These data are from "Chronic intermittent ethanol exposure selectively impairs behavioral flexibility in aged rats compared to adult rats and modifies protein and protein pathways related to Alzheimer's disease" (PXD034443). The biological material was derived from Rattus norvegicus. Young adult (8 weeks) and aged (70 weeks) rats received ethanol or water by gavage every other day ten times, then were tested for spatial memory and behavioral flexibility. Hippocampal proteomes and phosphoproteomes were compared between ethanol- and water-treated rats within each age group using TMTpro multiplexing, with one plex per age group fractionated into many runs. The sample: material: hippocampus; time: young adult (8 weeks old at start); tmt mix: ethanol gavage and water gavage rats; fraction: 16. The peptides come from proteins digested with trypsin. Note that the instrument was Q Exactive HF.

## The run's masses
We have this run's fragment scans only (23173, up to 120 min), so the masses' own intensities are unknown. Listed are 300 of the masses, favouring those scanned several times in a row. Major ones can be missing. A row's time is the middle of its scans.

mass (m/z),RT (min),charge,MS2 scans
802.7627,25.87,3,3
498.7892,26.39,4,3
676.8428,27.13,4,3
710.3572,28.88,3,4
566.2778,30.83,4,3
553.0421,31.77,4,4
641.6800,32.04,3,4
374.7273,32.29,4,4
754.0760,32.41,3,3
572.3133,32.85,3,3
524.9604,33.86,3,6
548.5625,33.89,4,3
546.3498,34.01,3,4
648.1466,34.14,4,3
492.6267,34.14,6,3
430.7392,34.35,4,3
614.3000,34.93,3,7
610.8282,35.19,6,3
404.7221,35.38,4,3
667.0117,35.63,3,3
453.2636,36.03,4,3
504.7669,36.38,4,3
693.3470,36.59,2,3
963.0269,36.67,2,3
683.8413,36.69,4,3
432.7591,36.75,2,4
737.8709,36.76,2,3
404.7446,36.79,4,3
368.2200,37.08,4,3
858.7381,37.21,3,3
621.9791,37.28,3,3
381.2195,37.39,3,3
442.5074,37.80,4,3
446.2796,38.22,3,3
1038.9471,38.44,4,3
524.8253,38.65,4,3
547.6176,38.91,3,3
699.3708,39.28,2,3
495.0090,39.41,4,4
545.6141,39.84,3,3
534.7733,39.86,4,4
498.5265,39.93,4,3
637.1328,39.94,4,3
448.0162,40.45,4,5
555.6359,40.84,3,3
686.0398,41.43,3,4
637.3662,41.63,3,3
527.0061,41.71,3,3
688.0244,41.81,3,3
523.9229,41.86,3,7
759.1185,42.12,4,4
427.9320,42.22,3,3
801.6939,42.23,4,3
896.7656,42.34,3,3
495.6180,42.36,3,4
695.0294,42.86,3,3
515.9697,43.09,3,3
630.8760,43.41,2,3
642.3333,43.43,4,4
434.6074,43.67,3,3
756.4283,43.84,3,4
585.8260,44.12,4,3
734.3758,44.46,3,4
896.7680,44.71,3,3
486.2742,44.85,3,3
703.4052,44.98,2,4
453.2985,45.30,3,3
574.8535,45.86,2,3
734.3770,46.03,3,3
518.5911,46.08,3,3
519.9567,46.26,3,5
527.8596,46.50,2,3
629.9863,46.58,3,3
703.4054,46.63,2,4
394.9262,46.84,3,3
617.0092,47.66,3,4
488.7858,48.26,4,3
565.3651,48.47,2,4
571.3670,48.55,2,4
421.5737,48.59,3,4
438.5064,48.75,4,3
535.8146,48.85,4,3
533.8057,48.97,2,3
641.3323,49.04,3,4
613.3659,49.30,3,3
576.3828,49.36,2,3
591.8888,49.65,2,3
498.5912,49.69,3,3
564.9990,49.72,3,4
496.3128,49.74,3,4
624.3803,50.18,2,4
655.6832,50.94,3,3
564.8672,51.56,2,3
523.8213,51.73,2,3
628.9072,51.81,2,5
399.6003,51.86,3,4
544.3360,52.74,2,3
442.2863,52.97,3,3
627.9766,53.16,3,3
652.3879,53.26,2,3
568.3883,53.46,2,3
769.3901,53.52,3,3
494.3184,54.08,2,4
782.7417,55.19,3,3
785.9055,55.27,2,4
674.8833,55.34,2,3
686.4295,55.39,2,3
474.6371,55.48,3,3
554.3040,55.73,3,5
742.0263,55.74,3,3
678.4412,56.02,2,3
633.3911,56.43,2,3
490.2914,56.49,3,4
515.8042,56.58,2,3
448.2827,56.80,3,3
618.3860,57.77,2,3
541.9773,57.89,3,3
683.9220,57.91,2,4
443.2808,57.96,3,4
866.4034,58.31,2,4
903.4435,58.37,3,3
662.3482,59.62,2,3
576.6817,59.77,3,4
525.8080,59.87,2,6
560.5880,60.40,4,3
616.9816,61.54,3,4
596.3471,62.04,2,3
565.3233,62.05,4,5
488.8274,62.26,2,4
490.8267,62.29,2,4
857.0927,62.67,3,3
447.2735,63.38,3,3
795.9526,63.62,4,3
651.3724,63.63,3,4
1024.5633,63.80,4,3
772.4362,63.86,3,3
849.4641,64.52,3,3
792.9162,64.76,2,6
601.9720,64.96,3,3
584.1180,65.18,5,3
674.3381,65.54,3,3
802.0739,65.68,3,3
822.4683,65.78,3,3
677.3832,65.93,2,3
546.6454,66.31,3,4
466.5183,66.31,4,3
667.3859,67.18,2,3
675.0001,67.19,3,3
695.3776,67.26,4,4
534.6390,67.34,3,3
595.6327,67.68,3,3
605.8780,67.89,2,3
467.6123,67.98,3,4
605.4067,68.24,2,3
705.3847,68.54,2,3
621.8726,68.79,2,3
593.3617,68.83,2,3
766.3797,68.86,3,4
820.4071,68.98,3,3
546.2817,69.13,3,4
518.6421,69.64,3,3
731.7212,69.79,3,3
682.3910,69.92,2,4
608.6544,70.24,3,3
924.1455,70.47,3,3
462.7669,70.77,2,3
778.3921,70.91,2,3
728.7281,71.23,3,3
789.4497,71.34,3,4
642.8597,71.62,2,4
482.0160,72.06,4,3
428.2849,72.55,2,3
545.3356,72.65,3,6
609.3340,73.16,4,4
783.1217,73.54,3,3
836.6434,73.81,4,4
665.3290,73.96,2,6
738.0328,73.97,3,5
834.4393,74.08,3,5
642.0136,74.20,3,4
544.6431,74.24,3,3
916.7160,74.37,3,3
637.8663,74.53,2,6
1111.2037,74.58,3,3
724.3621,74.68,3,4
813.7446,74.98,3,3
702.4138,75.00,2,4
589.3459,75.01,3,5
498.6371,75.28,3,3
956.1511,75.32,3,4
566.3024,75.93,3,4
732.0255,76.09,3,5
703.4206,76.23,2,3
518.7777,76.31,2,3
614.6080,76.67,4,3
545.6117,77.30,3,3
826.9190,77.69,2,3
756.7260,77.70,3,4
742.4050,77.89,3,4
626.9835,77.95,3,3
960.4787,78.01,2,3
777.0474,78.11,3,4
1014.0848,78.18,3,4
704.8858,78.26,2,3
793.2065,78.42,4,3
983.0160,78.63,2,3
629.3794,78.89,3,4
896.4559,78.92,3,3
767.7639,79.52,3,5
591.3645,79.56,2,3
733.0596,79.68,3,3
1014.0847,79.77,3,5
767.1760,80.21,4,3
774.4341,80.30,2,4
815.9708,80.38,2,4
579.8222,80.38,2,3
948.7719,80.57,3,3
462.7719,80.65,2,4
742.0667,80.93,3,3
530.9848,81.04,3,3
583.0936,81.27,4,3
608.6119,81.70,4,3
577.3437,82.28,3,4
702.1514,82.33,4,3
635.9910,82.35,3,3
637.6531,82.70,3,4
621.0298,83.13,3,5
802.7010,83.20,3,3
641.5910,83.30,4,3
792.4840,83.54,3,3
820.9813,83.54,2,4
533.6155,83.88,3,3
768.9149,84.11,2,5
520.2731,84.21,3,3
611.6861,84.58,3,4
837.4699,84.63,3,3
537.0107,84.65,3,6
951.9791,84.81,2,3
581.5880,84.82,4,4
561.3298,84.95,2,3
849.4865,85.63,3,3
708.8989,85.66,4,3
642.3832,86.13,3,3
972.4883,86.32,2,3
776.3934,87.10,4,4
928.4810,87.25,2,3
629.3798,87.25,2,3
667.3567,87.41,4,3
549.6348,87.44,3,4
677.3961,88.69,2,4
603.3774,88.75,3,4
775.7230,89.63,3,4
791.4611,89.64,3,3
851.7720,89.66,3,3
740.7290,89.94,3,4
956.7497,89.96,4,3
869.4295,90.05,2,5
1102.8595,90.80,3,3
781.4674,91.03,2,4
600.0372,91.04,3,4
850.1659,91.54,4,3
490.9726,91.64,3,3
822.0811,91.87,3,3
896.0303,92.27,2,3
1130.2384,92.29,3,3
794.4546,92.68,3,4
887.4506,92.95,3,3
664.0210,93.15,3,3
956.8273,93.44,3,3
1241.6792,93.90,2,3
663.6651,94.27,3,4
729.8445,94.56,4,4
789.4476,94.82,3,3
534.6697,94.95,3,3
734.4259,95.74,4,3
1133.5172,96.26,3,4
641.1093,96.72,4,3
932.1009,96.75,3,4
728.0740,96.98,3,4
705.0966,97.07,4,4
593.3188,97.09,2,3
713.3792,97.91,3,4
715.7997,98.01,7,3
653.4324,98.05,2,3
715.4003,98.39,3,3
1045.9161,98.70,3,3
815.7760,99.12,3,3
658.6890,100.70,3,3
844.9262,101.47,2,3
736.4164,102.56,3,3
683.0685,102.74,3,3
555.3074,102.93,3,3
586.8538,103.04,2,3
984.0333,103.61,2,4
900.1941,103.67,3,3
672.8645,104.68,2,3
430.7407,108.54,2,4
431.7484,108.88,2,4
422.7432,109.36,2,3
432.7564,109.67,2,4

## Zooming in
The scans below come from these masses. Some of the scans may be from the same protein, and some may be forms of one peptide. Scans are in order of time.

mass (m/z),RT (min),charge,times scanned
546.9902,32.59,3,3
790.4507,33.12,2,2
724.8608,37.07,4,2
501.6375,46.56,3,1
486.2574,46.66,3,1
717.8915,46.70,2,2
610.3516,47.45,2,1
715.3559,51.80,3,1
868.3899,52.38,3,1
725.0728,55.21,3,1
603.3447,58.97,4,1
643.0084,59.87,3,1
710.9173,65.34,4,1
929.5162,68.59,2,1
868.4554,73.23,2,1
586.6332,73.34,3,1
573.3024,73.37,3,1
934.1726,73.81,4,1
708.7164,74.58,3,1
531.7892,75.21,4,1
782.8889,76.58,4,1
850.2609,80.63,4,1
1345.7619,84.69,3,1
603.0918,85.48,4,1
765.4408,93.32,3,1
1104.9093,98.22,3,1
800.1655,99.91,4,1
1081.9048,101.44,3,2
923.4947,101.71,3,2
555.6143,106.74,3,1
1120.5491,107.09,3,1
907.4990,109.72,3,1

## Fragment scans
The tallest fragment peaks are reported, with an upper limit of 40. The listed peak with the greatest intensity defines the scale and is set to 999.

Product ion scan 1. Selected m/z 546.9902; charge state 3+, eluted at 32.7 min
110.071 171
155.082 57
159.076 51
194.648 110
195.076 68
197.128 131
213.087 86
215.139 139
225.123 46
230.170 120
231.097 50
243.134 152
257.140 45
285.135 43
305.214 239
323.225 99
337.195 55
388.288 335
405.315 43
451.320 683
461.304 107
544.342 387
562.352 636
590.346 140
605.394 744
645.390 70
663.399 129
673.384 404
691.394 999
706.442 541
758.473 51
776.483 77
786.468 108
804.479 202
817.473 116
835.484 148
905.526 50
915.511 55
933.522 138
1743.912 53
Candidate peptides: {"EK[+304.2071]ELETGPK[+304.2071]": 0.99}
From: Src substrate cortactin (Cttn, Q66HL2)
Peak identities: 691.394: b3 | 605.394: y3 | 451.320: y1 | 562.352: b2 | 706.442: y4 | 673.384: b3-H2O | 544.342: b2-H2O | 305.214: cleaved tag | 804.479: b4 | 243.134: int EL | 835.484: y5 | 215.139: int EL-CO | 933.522: b5 | 663.399: a3 | 817.473: y5-H2O | 786.468: b4-H2O | 213.087: int ET-H2O | 776.483: a4 | 155.082: int GP | 915.511: b5-H2O | 337.195: b3-H2O++ | 159.076: int TG | 231.097: int ET | 905.526: a5 | 225.123: int EL-H2O

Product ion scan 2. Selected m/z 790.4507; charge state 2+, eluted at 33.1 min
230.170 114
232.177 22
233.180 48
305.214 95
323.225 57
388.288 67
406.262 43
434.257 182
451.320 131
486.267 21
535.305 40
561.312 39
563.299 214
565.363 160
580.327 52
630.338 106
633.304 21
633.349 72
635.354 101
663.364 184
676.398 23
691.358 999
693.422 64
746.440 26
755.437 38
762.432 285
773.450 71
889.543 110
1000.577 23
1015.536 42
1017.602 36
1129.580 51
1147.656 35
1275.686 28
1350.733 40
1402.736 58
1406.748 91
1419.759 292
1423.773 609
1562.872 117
Candidate peptides: {"[+304.2071]-EEQVPQNK[+304.2071]": 0.99}
From: L-lactate dehydrogenase A chain (Ldha, P04642)
Peak identities: 691.358: b3 | 563.299: b2 | 663.364: a3 | 434.257: b1 | 565.363: y2 | 451.320: y1 | 889.543: y5 | 305.214: cleaved tag | 773.450: y4-NH3 | 693.422: y3 | 1129.580: b7 | 406.262: a1 | 1015.536: b6 | 535.305: a2 | 1017.602: y6 | 676.398: y3-NH3 | 1000.577: y6-NH3

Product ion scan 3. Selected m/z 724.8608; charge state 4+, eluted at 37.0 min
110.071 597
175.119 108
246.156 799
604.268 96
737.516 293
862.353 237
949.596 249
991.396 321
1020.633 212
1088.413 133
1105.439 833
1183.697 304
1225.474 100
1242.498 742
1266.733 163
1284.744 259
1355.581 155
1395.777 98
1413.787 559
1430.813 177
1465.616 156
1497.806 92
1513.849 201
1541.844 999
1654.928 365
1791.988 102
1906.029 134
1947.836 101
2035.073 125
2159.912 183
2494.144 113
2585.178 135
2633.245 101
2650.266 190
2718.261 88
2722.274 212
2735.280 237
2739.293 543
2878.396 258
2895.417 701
Candidate peptides: {"[+304.2071]-K[+304.2071]PDAYTEQLHNEEENEDAR": 0.99}
From: Tmem9 protein (Tmem9, A6ICH5)
Peak identities: 1541.844: b8 | 1105.439: y9 | 246.156: y2 | 1242.498: y10 | 110.071: imm(H) | 1413.787: b7 | 1654.928: b9 | 991.396: y8 | 1183.697: b5 | 737.516: b1 | 1284.744: b6 | 949.596: b3 | 862.353: y7 | 1020.633: b4 | 1513.849: a8 | 2159.912: y18 | 1266.733: b6-H2O | 1355.581: y11 | 1906.029: b11 | 1088.413: y9-NH3 | 2035.073: b12 | 175.119: y1 | 1791.988: b10 | 1947.836: y16 | 2633.245: b17-H2O | 1225.474: y10-NH3 | 1395.777: b7-H2O | 604.268: y5

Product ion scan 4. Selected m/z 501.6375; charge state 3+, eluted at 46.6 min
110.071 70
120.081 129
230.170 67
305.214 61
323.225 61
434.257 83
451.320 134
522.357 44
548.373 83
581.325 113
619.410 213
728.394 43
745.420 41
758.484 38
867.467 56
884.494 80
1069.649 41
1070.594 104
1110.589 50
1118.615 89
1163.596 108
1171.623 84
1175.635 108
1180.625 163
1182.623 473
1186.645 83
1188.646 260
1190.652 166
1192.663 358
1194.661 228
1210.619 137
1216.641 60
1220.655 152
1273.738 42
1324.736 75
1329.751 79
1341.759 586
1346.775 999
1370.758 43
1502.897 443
Candidate peptides: {"[+304.2071]-EFFRPAK[+304.2071]": 0.99}
From: Protein ZNF365 (Znf365, Q5PQS2)
Peak identities: 1502.897: prec | 619.410: y3 | 451.320: y1 | 120.081: imm(F) | 581.325: b2 | 434.257: b1 | 884.494: b4 | 305.214: cleaved tag | 867.467: b4-NH3 | 522.357: y2 | 728.394: b3 | 1069.649: y6 | 758.484: y4-NH3

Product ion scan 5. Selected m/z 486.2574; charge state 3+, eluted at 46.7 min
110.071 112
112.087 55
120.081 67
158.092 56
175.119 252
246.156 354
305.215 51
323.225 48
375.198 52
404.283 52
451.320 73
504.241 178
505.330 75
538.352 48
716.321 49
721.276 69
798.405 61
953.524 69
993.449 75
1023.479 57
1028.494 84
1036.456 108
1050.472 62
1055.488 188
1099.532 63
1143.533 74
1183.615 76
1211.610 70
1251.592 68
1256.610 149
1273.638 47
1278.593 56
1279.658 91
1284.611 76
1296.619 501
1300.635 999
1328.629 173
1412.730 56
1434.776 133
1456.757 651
Candidate peptides: {"[+304.2071]-VTLTPDEEAR, carrying a sodium ion in place of a proton (+21.982 Da) at an undetermined site": 0.90}
From: L-lactate dehydrogenase A chain (Ldha, P04642)
Peak identities: 1456.757: prec | 246.156: y2 | 175.119: y1 | 504.241: y4 | 1036.456: y9-NH3 | 1183.615: a8 | 505.330: b2 | 1211.610: b8 | 953.524: b6 | 721.276: y6-NH3 | 158.092: y1-NH3 | 112.087: imm(R-NH3) | 404.283: b1 | 375.198: y3 | 305.215: cleaved tag

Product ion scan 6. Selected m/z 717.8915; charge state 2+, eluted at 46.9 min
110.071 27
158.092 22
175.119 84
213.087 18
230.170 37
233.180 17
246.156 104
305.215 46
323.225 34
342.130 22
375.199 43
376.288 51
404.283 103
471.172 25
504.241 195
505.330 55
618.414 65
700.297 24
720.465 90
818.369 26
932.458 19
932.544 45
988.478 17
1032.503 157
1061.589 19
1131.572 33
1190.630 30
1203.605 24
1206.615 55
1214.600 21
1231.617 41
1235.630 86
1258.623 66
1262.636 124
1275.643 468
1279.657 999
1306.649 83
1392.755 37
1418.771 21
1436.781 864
Compared with scan 5, this peptide measures about 21.98 Da lighter. Shared peaks include scan 5's b1, b2, y1, y2, y3 and y4.
Candidate peptides: {"[+304.2071]-VTLTPDEEAR": 0.99}
From: L-lactate dehydrogenase A chain (Ldha, P04642)
Peak identities: 504.241: y4 | 246.156: y2 | 404.283: b1 | 175.119: y1 | 618.414: b3 | 505.330: b2 | 376.288: a1 | 305.215: cleaved tag | 375.199: y3 | 158.092: y1-NH3

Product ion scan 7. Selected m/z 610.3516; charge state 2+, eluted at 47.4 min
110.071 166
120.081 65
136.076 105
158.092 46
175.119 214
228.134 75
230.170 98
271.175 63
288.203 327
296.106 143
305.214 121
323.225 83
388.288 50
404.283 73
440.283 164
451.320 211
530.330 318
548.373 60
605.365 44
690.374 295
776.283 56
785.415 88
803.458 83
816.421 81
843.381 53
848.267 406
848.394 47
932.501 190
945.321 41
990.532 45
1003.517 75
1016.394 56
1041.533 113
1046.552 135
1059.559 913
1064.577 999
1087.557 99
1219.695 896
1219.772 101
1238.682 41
Candidate peptides: {"[+304.2071]-VNGDIEIR": 0.99}
From: Synapsin-3 (Syn3, O70441)
Peak identities: 1219.695: prec | 288.203: y2 | 530.330: y4 | 690.374: b4 | 175.119: y1 | 932.501: b6 | 305.214: cleaved tag | 803.458: b5 | 816.421: y7 | 404.283: b1 | 271.175: y2-NH3 | 158.092: y1-NH3

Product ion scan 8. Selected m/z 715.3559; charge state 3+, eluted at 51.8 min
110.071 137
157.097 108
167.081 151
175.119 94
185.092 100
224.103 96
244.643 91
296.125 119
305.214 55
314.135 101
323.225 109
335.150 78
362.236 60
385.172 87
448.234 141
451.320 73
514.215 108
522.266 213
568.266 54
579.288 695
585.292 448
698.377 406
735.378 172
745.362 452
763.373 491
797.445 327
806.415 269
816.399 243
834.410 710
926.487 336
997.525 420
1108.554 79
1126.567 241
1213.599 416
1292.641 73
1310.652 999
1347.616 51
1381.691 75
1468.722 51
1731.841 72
Candidate peptides: {"[+304.2071]-GC[+57.0215]GPSAPSEAEVLHLC[+57.0215]R": 0.99}
From: 1-phosphatidylinositol 4,5-bisphosphate phosphodiesterase gamma-1 (Plcg1, P10686)
Peak identities: 1310.652: y11 | 834.410: b6 | 579.288: b3 | 763.373: b5 | 745.362: b5-H2O | 585.292: y4 | 997.525: y8 | 1213.599: y10 | 698.377: y5 | 926.487: y7 | 797.445: y6 | 806.415: a6 | 816.399: b6-H2O | 1126.567: y9 | 522.266: b2 | 735.378: a5 | 167.081: int PS-H2O | 448.234: y3 | 110.071: imm(H) | 296.125: int PSE-H2O | 157.097: int PS-CO | 514.215: int PSEAE | 314.135: int PSE | 185.092: int PS | 175.119: y1 | 385.172: int APSE | 1108.554: y9-H2O | 335.150: y2 | 1381.691: y12 | 1292.641: y11-H2O | 362.236: b1 | 305.214: cleaved tag | 568.266: y4-NH3 | 1468.722: y13 | 1347.616: b11

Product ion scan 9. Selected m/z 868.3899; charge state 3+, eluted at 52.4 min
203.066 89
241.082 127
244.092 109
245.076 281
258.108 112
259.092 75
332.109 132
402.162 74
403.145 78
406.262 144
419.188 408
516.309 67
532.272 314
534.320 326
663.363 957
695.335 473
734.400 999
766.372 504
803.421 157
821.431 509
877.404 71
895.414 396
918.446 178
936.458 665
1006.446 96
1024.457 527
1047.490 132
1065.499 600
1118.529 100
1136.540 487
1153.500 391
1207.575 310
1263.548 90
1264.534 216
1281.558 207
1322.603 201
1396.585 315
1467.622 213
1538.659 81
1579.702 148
Candidate peptides: {"[+304.2071]-TQEASDEAADQEEEAYLRED": 0.99}
From: Direct IAP-binding protein with low pI (Diablo, F7F5S4)
Peak identities: 734.400: b4 | 663.363: b3 | 936.458: b6 | 1065.499: b7 | 1024.457: y8 | 821.431: b5 | 766.372: y6 | 1136.540: b8 | 695.335: y5 | 419.188: y3 | 895.414: y7 | 1153.500: y9 | 534.320: b2 | 1396.585: y11 | 532.272: y4 | 1207.575: b9 | 245.076: y2-H2O | 1264.534: y10-NH3 | 1467.622: y12 | 1281.558: y10 | 1322.603: b10 | 918.446: b6-H2O | 803.421: b5-H2O | 1579.702: b12 | 406.262: b1 | 332.109: int SDE | 1047.490: b7-H2O | 241.082: int EE-H2O | 258.108: int QE | 244.092: int DQ | 1118.529: b8-H2O | 1006.446: y8-H2O | 1263.548: y10-H2O | 203.066: int SD | 1538.659: y13 | 403.145: int EASD | 259.092: int EE | 402.162: y3-NH3 | 877.404: y7-H2O | 516.309: b2-H2O

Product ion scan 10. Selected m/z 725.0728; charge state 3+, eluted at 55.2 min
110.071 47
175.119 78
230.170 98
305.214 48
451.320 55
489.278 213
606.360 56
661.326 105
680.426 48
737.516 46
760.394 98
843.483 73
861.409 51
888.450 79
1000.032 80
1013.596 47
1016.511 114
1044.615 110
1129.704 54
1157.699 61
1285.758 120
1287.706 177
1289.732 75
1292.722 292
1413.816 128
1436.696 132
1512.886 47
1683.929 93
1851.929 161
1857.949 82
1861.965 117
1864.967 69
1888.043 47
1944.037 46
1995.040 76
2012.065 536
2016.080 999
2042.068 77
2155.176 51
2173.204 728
Candidate peptides: {"[+304.2071]-K[+304.2071]FC[+57.0215]IQQVGDVTNR": 0.99}
From: Receptor-type tyrosine-protein phosphatase alpha (Ptpra, Q03348)
Peak identities: 2173.204: prec | 489.278: y4 | 1436.696: y12 | 1413.816: b6 | 1285.758: b5 | 1016.511: y9 | 1044.615: b3 | 661.326: y6 | 760.394: y7 | 888.450: y8 | 175.119: y1 | 1157.699: b4 | 1129.704: a4 | 305.214: cleaved tag | 1512.886: b7 | 737.516: b1
Likely co-fragmented peptide: [+304.2071]-MGIYTGAK[+304.2071], 2+, precursor 724.92. Ions: 451.320: y1 | 606.360: b3 | 680.426: y4 | 843.483: y5 | 1013.596: y7

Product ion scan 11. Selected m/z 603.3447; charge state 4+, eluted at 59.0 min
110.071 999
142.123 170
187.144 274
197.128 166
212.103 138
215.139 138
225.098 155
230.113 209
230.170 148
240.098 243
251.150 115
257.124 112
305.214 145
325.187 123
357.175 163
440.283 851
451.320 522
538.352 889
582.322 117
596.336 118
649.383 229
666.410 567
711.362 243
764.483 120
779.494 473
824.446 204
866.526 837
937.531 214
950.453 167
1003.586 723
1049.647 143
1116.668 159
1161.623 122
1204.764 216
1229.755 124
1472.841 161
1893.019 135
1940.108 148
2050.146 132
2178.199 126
Candidate peptides: {"[+304.2071]-LTQQYNELLHSLQSK[+304.2071]": 0.99}
From: Clusterin (Clu, P05371)
Peak identities: 110.071: imm(H) | 538.352: y2 | 866.526: y5 | 1003.586: y6 | 666.410: y3 | 451.320: y1 | 779.494: y4 | 649.383: y3-NH3 | 230.113: int TQ | 357.175: int NEL | 1472.841: y10 | 1116.668: y7 | 225.098: int HS | 305.214: cleaved tag | 212.103: int TQ-H2O | 1229.755: y8 | 251.150: int LH | 257.124: int QQ

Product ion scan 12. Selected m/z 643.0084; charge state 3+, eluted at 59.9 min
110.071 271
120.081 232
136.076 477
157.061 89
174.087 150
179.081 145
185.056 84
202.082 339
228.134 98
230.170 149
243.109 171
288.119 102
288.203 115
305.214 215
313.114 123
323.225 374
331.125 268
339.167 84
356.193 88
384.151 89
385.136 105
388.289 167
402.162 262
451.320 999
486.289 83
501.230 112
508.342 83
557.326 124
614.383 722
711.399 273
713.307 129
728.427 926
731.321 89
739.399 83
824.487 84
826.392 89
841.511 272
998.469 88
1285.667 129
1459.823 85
Candidate peptides: {"NSEAVETLNQLNYK[+304.2071]": 0.99}
From: Serine/threonine-protein kinase LMTK2 (Lmtk2, D3ZBH5)
Peak identities: 451.320: y1 | 728.427: y3 | 614.383: y2 | 136.076: imm(Y) | 202.082: b2 | 711.399: y3-NH3 | 841.511: y4 | 331.125: b3 | 402.162: b4 | 305.214: cleaved tag | 243.109: int NQ | 174.087: a2 | 713.307: b7-H2O | 313.114: b3-H2O | 501.230: b5 | 385.136: b4-NH3 | 288.119: int SEA | 228.134: int LN | 826.392: b8-H2O | 731.321: b7 | 384.151: b4-H2O | 356.193: int LNQ | 824.487: y4-NH3 | 185.056: b2-NH3

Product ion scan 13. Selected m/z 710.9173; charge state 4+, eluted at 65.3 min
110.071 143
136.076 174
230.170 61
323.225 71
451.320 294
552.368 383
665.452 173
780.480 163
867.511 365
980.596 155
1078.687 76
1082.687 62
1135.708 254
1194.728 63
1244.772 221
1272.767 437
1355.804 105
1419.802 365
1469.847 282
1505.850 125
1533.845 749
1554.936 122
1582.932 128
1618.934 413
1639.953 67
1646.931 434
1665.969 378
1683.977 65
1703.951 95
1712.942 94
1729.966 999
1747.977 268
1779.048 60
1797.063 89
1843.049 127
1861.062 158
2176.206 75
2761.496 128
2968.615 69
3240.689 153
Candidate peptides: {"[+304.2071]-K[+304.2071]NGGLGHM[+15.9949]NITLLSDLTK[+304.2071]": 0.99}
From: Thioredoxin-dependent peroxide reductase, mitochondrial (Prdx3, Q9Z0V6)
Peak identities: 1729.966: b11-H2O | 1533.845: b9 | 1272.767: b7 | 1646.931: b10 | 1618.934: a10 | 552.368: y2 | 867.511: y5 | 1419.802: b8 | 451.320: y1 | 1469.847: b9-CH4SO | 1747.977: b11 | 1135.708: b6 | 1244.772: a7 | 665.452: y3 | 780.480: y4 | 1861.062: b12 | 980.596: y6 | 110.071: imm(H) | 1582.932: b10-CH4SO | 1843.049: b12-H2O | 1505.850: a9 | 1355.804: b8-CH4SO | 1797.063: b12-CH4SO | 1078.687: b5 | 2176.206: b15 | 1683.977: b11-CH4SO | 1194.728: y8

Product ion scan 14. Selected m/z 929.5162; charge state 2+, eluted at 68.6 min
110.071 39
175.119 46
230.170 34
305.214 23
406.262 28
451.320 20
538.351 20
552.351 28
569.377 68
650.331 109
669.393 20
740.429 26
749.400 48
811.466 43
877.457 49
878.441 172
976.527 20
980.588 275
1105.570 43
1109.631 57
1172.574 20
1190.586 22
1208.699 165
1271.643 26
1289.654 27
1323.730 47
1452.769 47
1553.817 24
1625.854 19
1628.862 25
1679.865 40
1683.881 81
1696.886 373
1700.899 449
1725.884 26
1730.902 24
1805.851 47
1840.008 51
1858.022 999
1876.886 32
Candidate peptides: {"[+304.2071]-TEDVEPQSVPLLAR": 0.99}
From: Receptor-type tyrosine-protein phosphatase alpha (Ptpra, Q03348)
Peak identities: 1858.022: prec | 980.588: y9 | 878.441: b5 | 1208.699: y11 | 650.331: b3 | 569.377: y5 | 1109.631: y10 | 749.400: b4 | 1323.730: y12 | 1452.769: y13 | 175.119: y1 | 406.262: b1 | 552.351: y5-NH3 | 1289.654: b9 | 1271.643: b9-H2O | 305.214: cleaved tag | 1190.586: b8 | 1172.574: b8-H2O
Likely co-fragmented peptide: [+304.2071]-VTGEADVEFATHEDAVAAMSK[+304.2071], 3+, precursor 929.48. Ions: 451.320: y1 | 538.351: y2 | 669.393: y3 | 740.429: y4 | 811.466: y5 | 877.457: b6 | 976.527: b7 | 1105.570: b8 | 1805.851: b14 | 1876.886: b15

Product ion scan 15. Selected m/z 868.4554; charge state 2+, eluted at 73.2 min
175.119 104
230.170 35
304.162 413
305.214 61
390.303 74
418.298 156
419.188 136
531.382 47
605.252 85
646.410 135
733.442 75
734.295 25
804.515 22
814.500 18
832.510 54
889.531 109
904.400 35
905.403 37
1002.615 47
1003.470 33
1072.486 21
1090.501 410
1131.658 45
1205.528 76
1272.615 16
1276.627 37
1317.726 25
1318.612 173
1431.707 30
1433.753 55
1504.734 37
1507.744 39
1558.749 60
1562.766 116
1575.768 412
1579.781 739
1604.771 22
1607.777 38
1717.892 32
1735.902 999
Candidate peptides: {"[+304.2071]-ILDSVGIEADDER": 0.99}
From: Large ribosomal subunit protein P2 (Rplp2, P02401)
Peak identities: 1735.902: prec | 304.162: y2 | 1090.501: y10 | 1318.612: y12 | 418.298: b1 | 419.188: y3 | 646.410: b3 | 889.531: b6 | 175.119: y1 | 605.252: y5 | 1205.528: y11 | 733.442: b4 | 390.303: a1 | 305.214: cleaved tag | 832.510: b5 | 531.382: b2 | 1002.615: b7 | 1131.658: b8 | 905.403: y8 13C | 904.400: y8 | 1003.470: y9 | 1317.726: b10 | 734.295: y6 | 804.515: a5 | 1072.486: y10-H2O | 814.500: b5-H2O

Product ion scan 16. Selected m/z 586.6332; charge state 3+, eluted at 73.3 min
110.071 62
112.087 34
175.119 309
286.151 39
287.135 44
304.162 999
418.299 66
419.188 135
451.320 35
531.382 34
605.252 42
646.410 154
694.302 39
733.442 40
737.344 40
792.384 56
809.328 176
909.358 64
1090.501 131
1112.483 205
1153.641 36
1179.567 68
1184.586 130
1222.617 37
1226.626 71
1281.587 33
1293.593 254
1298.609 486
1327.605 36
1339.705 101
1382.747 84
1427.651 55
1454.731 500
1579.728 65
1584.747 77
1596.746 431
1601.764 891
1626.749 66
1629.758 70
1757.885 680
Candidate peptides: no peptide assigned

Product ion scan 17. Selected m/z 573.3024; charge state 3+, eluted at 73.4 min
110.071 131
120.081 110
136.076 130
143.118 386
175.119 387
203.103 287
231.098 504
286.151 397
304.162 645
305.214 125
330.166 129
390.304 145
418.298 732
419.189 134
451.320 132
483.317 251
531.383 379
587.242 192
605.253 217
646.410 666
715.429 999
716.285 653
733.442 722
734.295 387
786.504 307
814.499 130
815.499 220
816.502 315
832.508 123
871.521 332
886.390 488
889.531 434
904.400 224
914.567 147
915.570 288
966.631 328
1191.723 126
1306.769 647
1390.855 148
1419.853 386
Compared with scan 15, the neutral mass is about 18.01 Da lighter. Recurring here: scan 15's b3, b4, b5, b6, y1, y2, y3 and y5. Moved by the same mass: scan 15's y6 to 716.285, y8 to 886.390.
Candidate peptides: {"[+304.2071]-ILDSVGIE[-18.0106]ADDER": 0.55, "[+304.2071]-ILDSVGIEAD[-18.0106]DER": 0.25}
From: Large ribosomal subunit protein P2 (Rplp2, P02401), if the peptide is right
Peak identities (best match): 715.429: b4-H2O | 418.298: b1 | 733.442: b4 | 646.410: b3 | 716.285: y6 | 304.162: y2 | 886.390: y8 | 889.531: b6 | 286.151: y2-H2O | 175.119: y1 | 531.383: b2 | 871.521: b6-H2O | 605.253: y5 | 587.242: y5-H2O | 390.304: a1 | 419.189: y3 | 814.499: b5-H2O | 305.214: cleaved tag | 832.508: b5

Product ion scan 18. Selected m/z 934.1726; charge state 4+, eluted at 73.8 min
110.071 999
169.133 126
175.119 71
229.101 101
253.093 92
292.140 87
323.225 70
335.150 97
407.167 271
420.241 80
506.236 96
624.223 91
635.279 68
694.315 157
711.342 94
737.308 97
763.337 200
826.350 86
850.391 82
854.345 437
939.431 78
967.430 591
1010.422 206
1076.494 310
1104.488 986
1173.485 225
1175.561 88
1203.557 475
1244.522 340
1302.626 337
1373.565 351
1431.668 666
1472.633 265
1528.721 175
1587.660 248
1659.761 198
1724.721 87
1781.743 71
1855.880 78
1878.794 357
Candidate peptides: {"[+304.2071]-DC[+57.0215]NC[+57.0215]LHVVEPMPVPGHDVEAYC[+57.0215]LLC[+57.0215]EC[+57.0215]R": 0.99}
From: Tmem9 protein (Tmem9, A6ICH5)
Peak identities: 110.071: imm(H) | 1104.488: b6 | 1431.668: b9 | 967.430: b5 | 1203.557: b7 | 854.345: b4 | 1878.794: y15 | 1373.565: y10 | 1244.522: y9 | 1302.626: b8 | 1076.494: a6 | 407.167: int PGHD | 1472.633: y11 | 1587.660: y12 | 1173.485: y8 | 1010.422: y7 | 1659.761: b11 | 1528.721: b10 | 694.315: b3 | 229.101: int PM | 335.150: y2 | 737.308: y5 | 506.236: int PGHDV | 253.093: int HD | 624.223: y4 | 1175.561: a7 | 1724.721: y13 | 292.140: int PGH | 826.350: a4 | 850.391: y6 | 420.241: b1 | 939.431: a5 | 1855.880: b13 | 1781.743: y14 | 175.119: y1 | 635.279: int PGHDVE

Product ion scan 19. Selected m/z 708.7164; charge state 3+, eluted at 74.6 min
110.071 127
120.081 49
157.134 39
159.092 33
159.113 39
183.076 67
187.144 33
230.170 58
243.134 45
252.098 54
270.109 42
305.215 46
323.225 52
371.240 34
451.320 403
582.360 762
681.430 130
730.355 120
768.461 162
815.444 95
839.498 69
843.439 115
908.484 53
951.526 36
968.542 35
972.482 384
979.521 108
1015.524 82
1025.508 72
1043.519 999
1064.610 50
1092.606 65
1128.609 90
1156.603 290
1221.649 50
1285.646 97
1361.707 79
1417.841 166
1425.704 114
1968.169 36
Candidate peptides: {"TIRPM[+15.9949]DIEAIEASVMK[+304.2071]": 0.90, "TIRP[+15.9949]MDIEAIEASVMK[+304.2071]": 0.05}
From: Pyruvate dehydrogenase E1 component subunit beta, mitochondrial (Pdhb, P49432)
Peak identities (best match): 1043.519: b9 | 582.360: y2 | 451.320: y1 | 972.482: b8 | 1156.603: b10 | 768.461: y4 | 681.430: y3 | 730.355: b6 | 843.439: b7 | 1425.704: b13-H2O | 979.521: b9-CH4SO | 1285.646: b11 | 815.444: a7 | 1128.609: a10 | 1015.524: a9 | 1025.508: b9-H2O | 839.498: y5 | 1092.606: b10-CH4SO | 908.484: b8-CH4SO | 1221.649: b11-CH4SO | 305.215: cleaved tag | 243.134: int IE | 968.542: y6 | 371.240: b3 | 187.144: a2

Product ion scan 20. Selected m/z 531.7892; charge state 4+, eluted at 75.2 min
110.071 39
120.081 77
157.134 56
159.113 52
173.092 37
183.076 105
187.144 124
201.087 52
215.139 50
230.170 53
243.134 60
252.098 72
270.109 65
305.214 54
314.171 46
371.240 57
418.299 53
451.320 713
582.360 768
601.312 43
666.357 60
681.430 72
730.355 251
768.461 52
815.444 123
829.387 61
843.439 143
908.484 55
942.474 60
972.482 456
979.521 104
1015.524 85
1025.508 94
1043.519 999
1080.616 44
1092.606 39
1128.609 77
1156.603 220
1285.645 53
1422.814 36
The same neutral mass as scan 19, in a different charge state. The peaks in common include that scan's b8, b9, b10, b11, y1, y2, y3 and y4.
Candidate peptides: {"TIRPM[+15.9949]DIEAIEASVMK[+304.2071]": 0.90, "TIRP[+15.9949]MDIEAIEASVMK[+304.2071]": 0.10}
From: Pyruvate dehydrogenase E1 component subunit beta, mitochondrial (Pdhb, P49432)
Peak identities (best match): 1043.519: b9 | 582.360: y2 | 451.320: y1 | 972.482: b8 | 730.355: b6 | 1156.603: b10 | 843.439: b7 | 187.144: a2 | 815.444: a7 | 183.076: int EA-H2O | 979.521: b9-CH4SO | 1025.508: b9-H2O | 1015.524: a9 | 1128.609: a10 | 681.430: y3 | 243.134: int IE | 666.357: b6-CH4SO | 371.240: b3 | 908.484: b8-CH4SO | 305.214: cleaved tag | 1285.645: b11 | 768.461: y4 | 201.087: int EA | 215.139: b2 | 314.171: int IEA | 1092.606: b10-CH4SO | 173.092: int EA-CO

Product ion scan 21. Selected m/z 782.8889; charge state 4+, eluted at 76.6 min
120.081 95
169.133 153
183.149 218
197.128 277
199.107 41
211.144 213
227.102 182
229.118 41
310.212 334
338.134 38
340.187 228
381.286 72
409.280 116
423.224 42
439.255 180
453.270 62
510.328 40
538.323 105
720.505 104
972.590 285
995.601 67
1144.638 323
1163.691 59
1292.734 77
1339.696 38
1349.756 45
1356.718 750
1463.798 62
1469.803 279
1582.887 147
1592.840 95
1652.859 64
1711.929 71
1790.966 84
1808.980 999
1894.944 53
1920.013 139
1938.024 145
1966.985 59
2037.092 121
Candidate peptides: {"[+304.2071]-EK[+304.2071]EPAEGNESSEAPSPVNAMNSFV": 0.90}
From: Neuronal cell adhesion molecule (Nrcam, P97686)
Peak identities: 120.081: imm(F) | 1592.840: b9 | 1292.734: b6 | 995.601: b3 | 1463.798: b8 | 1966.985: b13 | 1163.691: b5 | 1349.756: b7

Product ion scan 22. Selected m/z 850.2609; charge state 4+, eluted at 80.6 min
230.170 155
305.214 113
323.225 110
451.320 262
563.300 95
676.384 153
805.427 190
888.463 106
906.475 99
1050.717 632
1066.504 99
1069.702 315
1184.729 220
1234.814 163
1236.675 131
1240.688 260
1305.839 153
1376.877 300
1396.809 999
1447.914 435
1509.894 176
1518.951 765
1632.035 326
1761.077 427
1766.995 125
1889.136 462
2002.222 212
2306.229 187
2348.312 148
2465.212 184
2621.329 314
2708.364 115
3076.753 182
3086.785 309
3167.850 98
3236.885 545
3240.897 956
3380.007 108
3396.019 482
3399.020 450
Candidate peptides: {"[+304.2071]-SLLK[+304.2071]PSAAAAIEQLPDDWK[+304.2071]K[+304.2071]": 0.99}
From: Serine/threonine-protein kinase LMTK2 (Lmtk2, D3ZBH5)
Peak identities: 1396.809: y6 | 1518.951: b10 | 1050.717: b4 | 1889.136: b13 | 1447.914: b9 | 1761.077: b12 | 1632.035: b11 | 1069.702: y3 | 1376.877: b8 | 451.320: y1 | 1184.729: y4 | 2002.222: b14 | 1509.894: y7 | 1305.839: b7 | 2348.312: y16 | 1766.995: y9 | 305.214: cleaved tag

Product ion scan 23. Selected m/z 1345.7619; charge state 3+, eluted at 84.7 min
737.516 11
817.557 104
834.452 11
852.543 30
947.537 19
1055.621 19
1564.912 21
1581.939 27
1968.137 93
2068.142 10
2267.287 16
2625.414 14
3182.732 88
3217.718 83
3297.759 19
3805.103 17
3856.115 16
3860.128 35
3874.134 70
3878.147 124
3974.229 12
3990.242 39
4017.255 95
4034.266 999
Candidate peptides: {"[+304.2071]-K[+304.2071]DGSASGTTLLEALDC[+57.0215]ILPPTRPTDK[+304.2071]PLR": 0.60}
From: Elongation factor 1-alpha 1 (Eef1a1, P62630), if the peptide is right
Peak identities: 817.557: y4 | 1968.137: y14 | 852.543: b2 | 1581.939: y11 | 1564.912: y11-NH3 | 2267.287: y17 | 737.516: b1 | 2068.142: b15

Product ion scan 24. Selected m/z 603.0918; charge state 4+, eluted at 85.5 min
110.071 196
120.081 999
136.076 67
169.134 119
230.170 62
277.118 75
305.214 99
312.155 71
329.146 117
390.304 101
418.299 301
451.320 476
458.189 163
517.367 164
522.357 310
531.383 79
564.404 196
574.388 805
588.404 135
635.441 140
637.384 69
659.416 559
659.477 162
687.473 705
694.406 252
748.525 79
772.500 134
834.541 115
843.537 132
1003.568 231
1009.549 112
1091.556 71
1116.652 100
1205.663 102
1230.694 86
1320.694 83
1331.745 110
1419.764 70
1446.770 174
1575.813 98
Candidate peptides: {"[+304.2071]-ILDSVGIEAEDERLNK[+304.2071]": 0.65}
From: a variant or close relative of Large ribosomal subunit protein P2 (Rplp2, P02401), if the peptide is right
Peak identities: 451.320: y1 | 418.299: b1 | 1446.770: b11 | 834.541: y4 | 1331.745: b10 | 390.304: a1 | 305.214: cleaved tag | 1575.813: b12 | 531.383: b2

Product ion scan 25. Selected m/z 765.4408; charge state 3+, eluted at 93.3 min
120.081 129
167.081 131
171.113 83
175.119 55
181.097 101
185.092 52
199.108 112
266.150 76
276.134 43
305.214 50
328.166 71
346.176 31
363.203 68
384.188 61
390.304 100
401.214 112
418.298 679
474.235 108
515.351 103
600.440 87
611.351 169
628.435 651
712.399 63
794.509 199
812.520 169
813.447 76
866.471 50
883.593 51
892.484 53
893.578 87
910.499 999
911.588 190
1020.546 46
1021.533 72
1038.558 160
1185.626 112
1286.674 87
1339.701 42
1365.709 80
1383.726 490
Candidate peptides: {"[+304.2071]-IPIPSVPTFQPTTPIPER": 0.99}
From: Similar to RIKEN cDNA G630009D10 gene (Predicted) (Vash1, A6JE62)
Peak identities: 910.499: y8 | 418.298: b1 | 628.435: b3 | 1383.726: y12 | 794.509: b5-H2O | 911.588: b6 | 611.351: y5 | 812.520: b5 | 1038.558: y9 | 167.081: int PS-H2O | 120.081: imm(F) | 1185.626: y10 | 199.108: int PT | 401.214: y3 | 474.235: int PTFQ | 515.351: b2 | 181.097: int PT-H2O | 390.304: a1 | 600.440: a3 | 1286.674: y11 | 893.578: b6-H2O | 171.113: int PT-CO | 1365.709: y12-H2O | 813.447: y7 | 1021.533: y9-NH3 | 328.166: int PTF-H2O | 712.399: y6 | 384.188: y3-NH3 | 175.119: y1 | 892.484: y8-H2O | 185.092: int PS | 883.593: a6 | 305.214: cleaved tag | 1020.546: y9-H2O | 276.134: int FQ | 346.176: int PTF

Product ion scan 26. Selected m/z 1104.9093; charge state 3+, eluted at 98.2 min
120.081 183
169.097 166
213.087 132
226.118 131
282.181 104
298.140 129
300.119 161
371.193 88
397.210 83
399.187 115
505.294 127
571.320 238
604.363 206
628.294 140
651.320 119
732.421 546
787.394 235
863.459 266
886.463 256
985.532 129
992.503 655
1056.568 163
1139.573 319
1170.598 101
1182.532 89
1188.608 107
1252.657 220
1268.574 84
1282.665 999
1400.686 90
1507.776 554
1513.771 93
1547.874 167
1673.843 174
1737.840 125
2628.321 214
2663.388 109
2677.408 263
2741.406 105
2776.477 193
Candidate peptides: {"[+304.2071]-GLQFGSSFQRHSEPSTPTQYGALRTVR as its M+1 isotope": 0.50, "SGQSLVLPC[+57.0215]RPPIGLPPAIIFWM[+15.9949]DNSFQR": 0.05}
Peak identities (best match): 120.081: imm(F)

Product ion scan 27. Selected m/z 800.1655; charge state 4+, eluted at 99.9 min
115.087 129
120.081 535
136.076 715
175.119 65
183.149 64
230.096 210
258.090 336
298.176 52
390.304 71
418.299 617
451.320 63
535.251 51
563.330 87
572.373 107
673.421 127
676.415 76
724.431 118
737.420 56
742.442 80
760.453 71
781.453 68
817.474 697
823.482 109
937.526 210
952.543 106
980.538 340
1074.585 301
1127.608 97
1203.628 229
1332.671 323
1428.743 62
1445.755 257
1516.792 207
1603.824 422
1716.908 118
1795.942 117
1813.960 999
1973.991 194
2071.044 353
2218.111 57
Candidate peptides: {"[+304.2071]-LPGTSGYFPC[+57.0215]PLSALEEHNFLFQLR": 0.99}
From: Trafficking protein particle complex subunit 14 (Trappc14, A0A0G2KAX2)
Peak identities: 1813.960: y15 | 136.076: imm(Y) | 817.474: b6 | 418.299: b1 | 120.081: imm(F) | 1603.824: y13 | 2071.044: y17 | 980.538: b7 | 258.090: int PC[+57.0215] | 1332.671: y10 | 1074.585: y8 | 1445.755: y11 | 1203.628: y9 | 230.096: int PC[+57.0215]-CO | 937.526: y7 | 1516.792: y12 | 1973.991: y16 | 673.421: b4 | 1716.908: y14 | 1795.942: y15-H2O | 823.482: y6 | 572.373: b3 | 952.543: a7 | 1127.608: b8 | 563.330: y4 | 742.442: b5-H2O | 676.415: y5 | 760.453: b5 | 390.304: a1 | 175.119: y1 | 2218.111: y18 | 298.176: int PLS

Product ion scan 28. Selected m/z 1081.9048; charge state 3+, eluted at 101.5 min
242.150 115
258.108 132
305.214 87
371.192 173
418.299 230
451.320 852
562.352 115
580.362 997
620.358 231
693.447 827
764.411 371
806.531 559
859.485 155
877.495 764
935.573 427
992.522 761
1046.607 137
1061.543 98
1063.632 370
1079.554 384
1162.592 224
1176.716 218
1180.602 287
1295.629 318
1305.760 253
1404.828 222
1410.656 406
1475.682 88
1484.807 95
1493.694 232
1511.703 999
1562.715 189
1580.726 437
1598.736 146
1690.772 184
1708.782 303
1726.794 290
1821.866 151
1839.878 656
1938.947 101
Candidate peptides: {"[+304.2071]-LSN[+0.9840]GSIDSTDDTSQIVELQELLEK[+304.2071]": 0.98}
From: PTPRF interacting protein alpha 2 (Ppfia2, A0A8I6AM56)
Peak identities: 1511.703: b12 | 580.362: y2 | 451.320: y1 | 693.447: y3 | 877.495: b6 | 992.522: b7 | 1839.878: b15 | 806.531: y4 | 1580.726: b13-H2O | 935.573: y5 | 1410.656: b11 | 1079.554: b8 | 764.411: b5 | 1063.632: y6 | 1295.629: b10 | 1708.782: b14-H2O | 1726.794: b14 | 1180.602: b9 | 1305.760: y8 | 1493.694: b12-H2O | 620.358: b3 | 418.299: b1 | 1162.592: b9-H2O | 1404.828: y9 | 1176.716: y7 | 371.192: int ELQ | 859.485: b6-H2O | 1821.866: b15-H2O | 1598.736: b13 | 1046.607: y6-NH3 | 258.108: int QE | 562.352: y2-H2O | 242.150: int QI | 1938.947: b16 | 1061.543: b8-H2O | 305.214: cleaved tag

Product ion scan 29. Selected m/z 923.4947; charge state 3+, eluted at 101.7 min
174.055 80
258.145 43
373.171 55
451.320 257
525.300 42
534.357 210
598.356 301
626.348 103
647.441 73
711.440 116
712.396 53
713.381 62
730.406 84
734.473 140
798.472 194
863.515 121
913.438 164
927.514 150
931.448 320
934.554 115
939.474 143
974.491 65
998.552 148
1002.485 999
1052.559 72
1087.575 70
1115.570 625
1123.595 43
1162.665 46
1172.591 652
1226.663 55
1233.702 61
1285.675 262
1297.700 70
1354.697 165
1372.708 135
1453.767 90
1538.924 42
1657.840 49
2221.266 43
Candidate peptides: {"[+304.2071]-GYTSW[+31.9898]AIGLSVADLAESIM[+15.9949]K[+304.2071]": 0.90}
From: L-lactate dehydrogenase A chain (Ldha, P04642)
Peak identities: 1002.485: b6 | 1172.591: b8 | 1115.570: b7 | 931.448: b5 | 598.356: y2 | 1285.675: b9 | 451.320: y1 | 534.357: y2-CH4SO | 798.472: y4 | 1354.697: b10-H2O | 913.438: b5-H2O | 927.514: y5 | 998.552: y6 | 734.473: y4-CH4SO | 1372.708: b10 | 863.515: y5-CH4SO | 711.440: y3 | 934.554: y6-CH4SO | 626.348: b3 | 1453.767: b11-H2O | 647.441: y3-CH4SO | 1297.700: y9 | 1087.575: a7 | 974.491: a6 | 713.381: b4 | 1233.702: y9-CH4SO | 373.171: int SVAD | 1226.663: y8 | 1657.840: b13 | 1162.665: y8-CH4SO | 258.145: int GLS | 525.300: b2

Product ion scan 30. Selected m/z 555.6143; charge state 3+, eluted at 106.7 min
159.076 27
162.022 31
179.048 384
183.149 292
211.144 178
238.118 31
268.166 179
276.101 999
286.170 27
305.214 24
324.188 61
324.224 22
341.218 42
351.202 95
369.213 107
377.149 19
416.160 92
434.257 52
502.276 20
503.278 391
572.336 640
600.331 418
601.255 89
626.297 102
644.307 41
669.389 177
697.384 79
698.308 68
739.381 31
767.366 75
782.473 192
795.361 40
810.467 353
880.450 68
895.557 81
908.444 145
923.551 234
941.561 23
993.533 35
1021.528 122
Candidate peptides: {"[+304.2071]-ES[+79.9663]PPLLPLGTPC[+57.0215]": 0.99}
From: G-protein coupled receptor 37-like 1 (Gpr37l1, Q9QYC5)
Peak identities: 276.101: y2 | 600.331: b3-H3PO4 | 503.278: b2-H3PO4 | 179.048: y1 | 810.467: b5-H3PO4 | 183.149: int PL-CO | 923.551: b6-H3PO4 | 268.166: int PLG | 211.144: int PL | 908.444: b5 | 1021.528: b6 | 369.213: int PLGT | 626.297: y6-H2O | 416.160: y4-H2O | 601.255: b2 | 697.384: b4-H3PO4 | 767.366: a4 | 698.308: b3 | 880.450: a5 | 434.257: b1 | 644.307: y6 | 795.361: b4 | 993.533: a6 | 739.381: y7-H2O | 159.076: int GT | 305.214: cleaved tag | 377.149: y3

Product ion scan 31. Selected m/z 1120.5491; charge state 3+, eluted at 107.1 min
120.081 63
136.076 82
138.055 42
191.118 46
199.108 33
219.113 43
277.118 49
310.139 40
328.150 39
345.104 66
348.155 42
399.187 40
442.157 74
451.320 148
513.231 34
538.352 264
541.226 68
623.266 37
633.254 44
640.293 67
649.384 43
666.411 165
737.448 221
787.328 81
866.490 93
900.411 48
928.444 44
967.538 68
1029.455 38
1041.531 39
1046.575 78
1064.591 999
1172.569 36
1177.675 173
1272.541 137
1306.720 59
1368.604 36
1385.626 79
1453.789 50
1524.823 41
Candidate peptides: {"DDNPVVM[+15.9949]LENELMYGVAFELPTEAQSK[+304.2071]": 0.99}
From: Pyruvate dehydrogenase E1 component subunit beta, mitochondrial (Pdhb, P49432)
Peak identities: 1064.591: y7 | 538.352: y2 | 737.448: y4 | 1177.675: y8 | 666.411: y3 | 451.320: y1 | 1272.541: b11 | 866.490: y5 | 136.076: imm(Y) | 787.328: b7 | 1385.626: b12 | 1046.575: y7-H2O | 442.157: b4 | 541.226: b5 | 967.538: y6 | 640.293: b6 | 345.104: b3 | 120.081: imm(F) | 1306.720: y9 | 1453.789: y10 | 277.118: int FE | 900.411: b8 | 191.118: int AF-CO | 219.113: int AF | 649.384: y3-NH3 | 348.155: int AFE | 1524.823: y11 | 399.187: int PTEA | 310.139: int PTE-H2O | 328.150: int PTE | 1029.455: b9 | 623.266: b6-NH3 | 1368.604: b12-NH3 | 513.231: a5 | 199.108: int PT

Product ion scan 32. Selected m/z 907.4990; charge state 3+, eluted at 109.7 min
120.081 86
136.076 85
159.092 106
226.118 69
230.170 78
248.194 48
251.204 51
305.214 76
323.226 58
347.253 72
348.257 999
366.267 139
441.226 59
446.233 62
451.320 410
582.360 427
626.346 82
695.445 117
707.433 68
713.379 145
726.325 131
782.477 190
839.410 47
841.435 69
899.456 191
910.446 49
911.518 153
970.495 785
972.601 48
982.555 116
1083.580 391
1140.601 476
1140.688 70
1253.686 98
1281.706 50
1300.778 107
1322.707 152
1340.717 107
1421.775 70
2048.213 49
Compared with scan 29, this peptide measures about 47.99 Da lighter. The peaks in common include scan 29's b3, b4 and y1.
Candidate peptides: {"[+304.2071]-GYTSWAIGLSVADLAESIMK[+304.2071]": 0.99}
From: L-lactate dehydrogenase A chain (Ldha, P04642)
Peak identities: 970.495: b6 | 1140.601: b8 | 582.360: y2 | 451.320: y1 | 1083.580: b7 | 899.456: b5 | 782.477: y4 | 911.518: y5 | 1322.707: b10-H2O | 713.379: b4 | 695.445: y3 | 982.555: y6 | 1340.717: b10 | 159.092: imm(W) | 1253.686: b9 | 136.076: imm(Y) | 626.346: b3 | 305.214: cleaved tag | 1421.775: b11-H2O | 1281.706: y9

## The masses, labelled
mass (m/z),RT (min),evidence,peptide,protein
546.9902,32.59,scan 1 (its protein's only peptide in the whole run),EK[+304.2071]ELETGPK[+304.2071],Cttn (rests on one peptide)
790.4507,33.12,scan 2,[+304.2071]-EEQVPQNK[+304.2071],Ldha
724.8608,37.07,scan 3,[+304.2071]-K[+304.2071]PDAYTEQLHNEEENEDAR,Tmem9
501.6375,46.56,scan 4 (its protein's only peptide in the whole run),[+304.2071]-EFFRPAK[+304.2071],Znf365 (rests on one peptide)
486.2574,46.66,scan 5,"[+304.2071]-VTLTPDEEAR, carrying a sodium ion in place of a proton (+21.982 Da) at an undetermined site",Ldha
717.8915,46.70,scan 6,[+304.2071]-VTLTPDEEAR,Ldha
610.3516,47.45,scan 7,[+304.2071]-VNGDIEIR,Syn3
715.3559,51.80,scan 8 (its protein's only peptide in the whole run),[+304.2071]-GC[+57.0215]GPSAPSEAEVLHLC[+57.0215]R,Plcg1 (rests on one peptide)
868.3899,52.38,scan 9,[+304.2071]-TQEASDEAADQEEEAYLRED,Diablo
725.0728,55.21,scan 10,[+304.2071]-K[+304.2071]FC[+57.0215]IQQVGDVTNR,Ptpra
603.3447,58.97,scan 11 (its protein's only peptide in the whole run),[+304.2071]-LTQQYNELLHSLQSK[+304.2071],Clu (rests on one peptide)
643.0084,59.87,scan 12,NSEAVETLNQLNYK[+304.2071],Lmtk2
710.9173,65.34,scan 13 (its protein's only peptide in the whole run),[+304.2071]-K[+304.2071]NGGLGHM[+15.9949]NITLLSDLTK[+304.2071],Prdx3 (rests on one peptide)
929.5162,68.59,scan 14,[+304.2071]-TEDVEPQSVPLLAR,Ptpra
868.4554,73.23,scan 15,[+304.2071]-ILDSVGIEADDER,Rplp2
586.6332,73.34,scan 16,not assigned,-
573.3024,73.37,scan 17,[+304.2071]-ILDSVGIE[-18.0106]ADDER (uncertain),"Rplp2, if the peptide is right"
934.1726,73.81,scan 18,[+304.2071]-DC[+57.0215]NC[+57.0215]LHVVEPMPVPGHDVEAYC[+57.0215]LLC[+57.0215]EC[+57.0215]R,Tmem9
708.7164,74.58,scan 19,TIRPM[+15.9949]DIEAIEASVMK[+304.2071] (site uncertain),Pdhb
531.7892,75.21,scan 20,TIRPM[+15.9949]DIEAIEASVMK[+304.2071] (site uncertain),Pdhb
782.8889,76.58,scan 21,[+304.2071]-EK[+304.2071]EPAEGNESSEAPSPVNAMNSFV,Nrcam
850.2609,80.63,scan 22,[+304.2071]-SLLK[+304.2071]PSAAAAIEQLPDDWK[+304.2071]K[+304.2071],Lmtk2
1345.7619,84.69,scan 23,[+304.2071]-K[+304.2071]DGSASGTTLLEALDC[+57.0215]ILPPTRPTDK[+304.2071]PLR (uncertain),"Eef1a1, if the peptide is right"
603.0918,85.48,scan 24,[+304.2071]-ILDSVGIEAEDERLNK[+304.2071] (uncertain),"a variant or close relative of Rplp2, if the peptide is right"
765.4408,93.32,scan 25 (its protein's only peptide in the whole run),[+304.2071]-IPIPSVPTFQPTTPIPER,Vash1 (rests on one peptide)
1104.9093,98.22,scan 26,[+304.2071]-GLQFGSSFQRHSEPSTPTQYGALRTVR as its M+1 isotope (only a guess),-
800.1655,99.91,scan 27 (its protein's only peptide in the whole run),[+304.2071]-LPGTSGYFPC[+57.0215]PLSALEEHNFLFQLR,Trappc14 (rests on one peptide)
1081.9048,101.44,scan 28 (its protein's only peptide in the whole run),[+304.2071]-LSN[+0.9840]GSIDSTDDTSQIVELQELLEK[+304.2071],Ppfia2 (rests on one peptide)
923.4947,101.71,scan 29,[+304.2071]-GYTSW[+31.9898]AIGLSVADLAESIM[+15.9949]K[+304.2071],Ldha
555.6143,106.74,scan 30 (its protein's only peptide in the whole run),[+304.2071]-ES[+79.9663]PPLLPLGTPC[+57.0215],Gpr37l1 (rests on one peptide)
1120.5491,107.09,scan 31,DDNPVVM[+15.9949]LENELMYGVAFELPTEAQSK[+304.2071],Pdhb
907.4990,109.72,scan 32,[+304.2071]-GYTSWAIGLSVADLAESIMK[+304.2071],Ldha

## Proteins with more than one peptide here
- Scans 2, 5, 6, 29 and 32: 3 peptides of L-lactate dehydrogenase A chain (Ldha, P04642). These scans cover residues 15-22, 246-265 and 306-315 of its 332 residues.
- Scans 3 and 18: 2 peptides of Tmem9 protein (Tmem9, A6ICH5). These scans cover residues 52-79 and 118-136 of its 183 residues.
- Scans 10 and 14: 2 peptides of Receptor-type tyrosine-protein phosphatase alpha (Ptpra, Q03348). These scans cover residues 191-204 and 376-388 of its 796 residues.
- Scans 12 and 22: 2 peptides of Serine/threonine-protein kinase LMTK2 (Lmtk2, D3ZBH5). These scans cover residues 921-934 and 1461-1480 of its 1631 residues.
- Scans 19, 20 and 31: 2 peptides of Pyruvate dehydrogenase E1 component subunit beta, mitochondrial (Pdhb, P49432). These scans cover residues 193-219 and 270-285 of its 359 residues.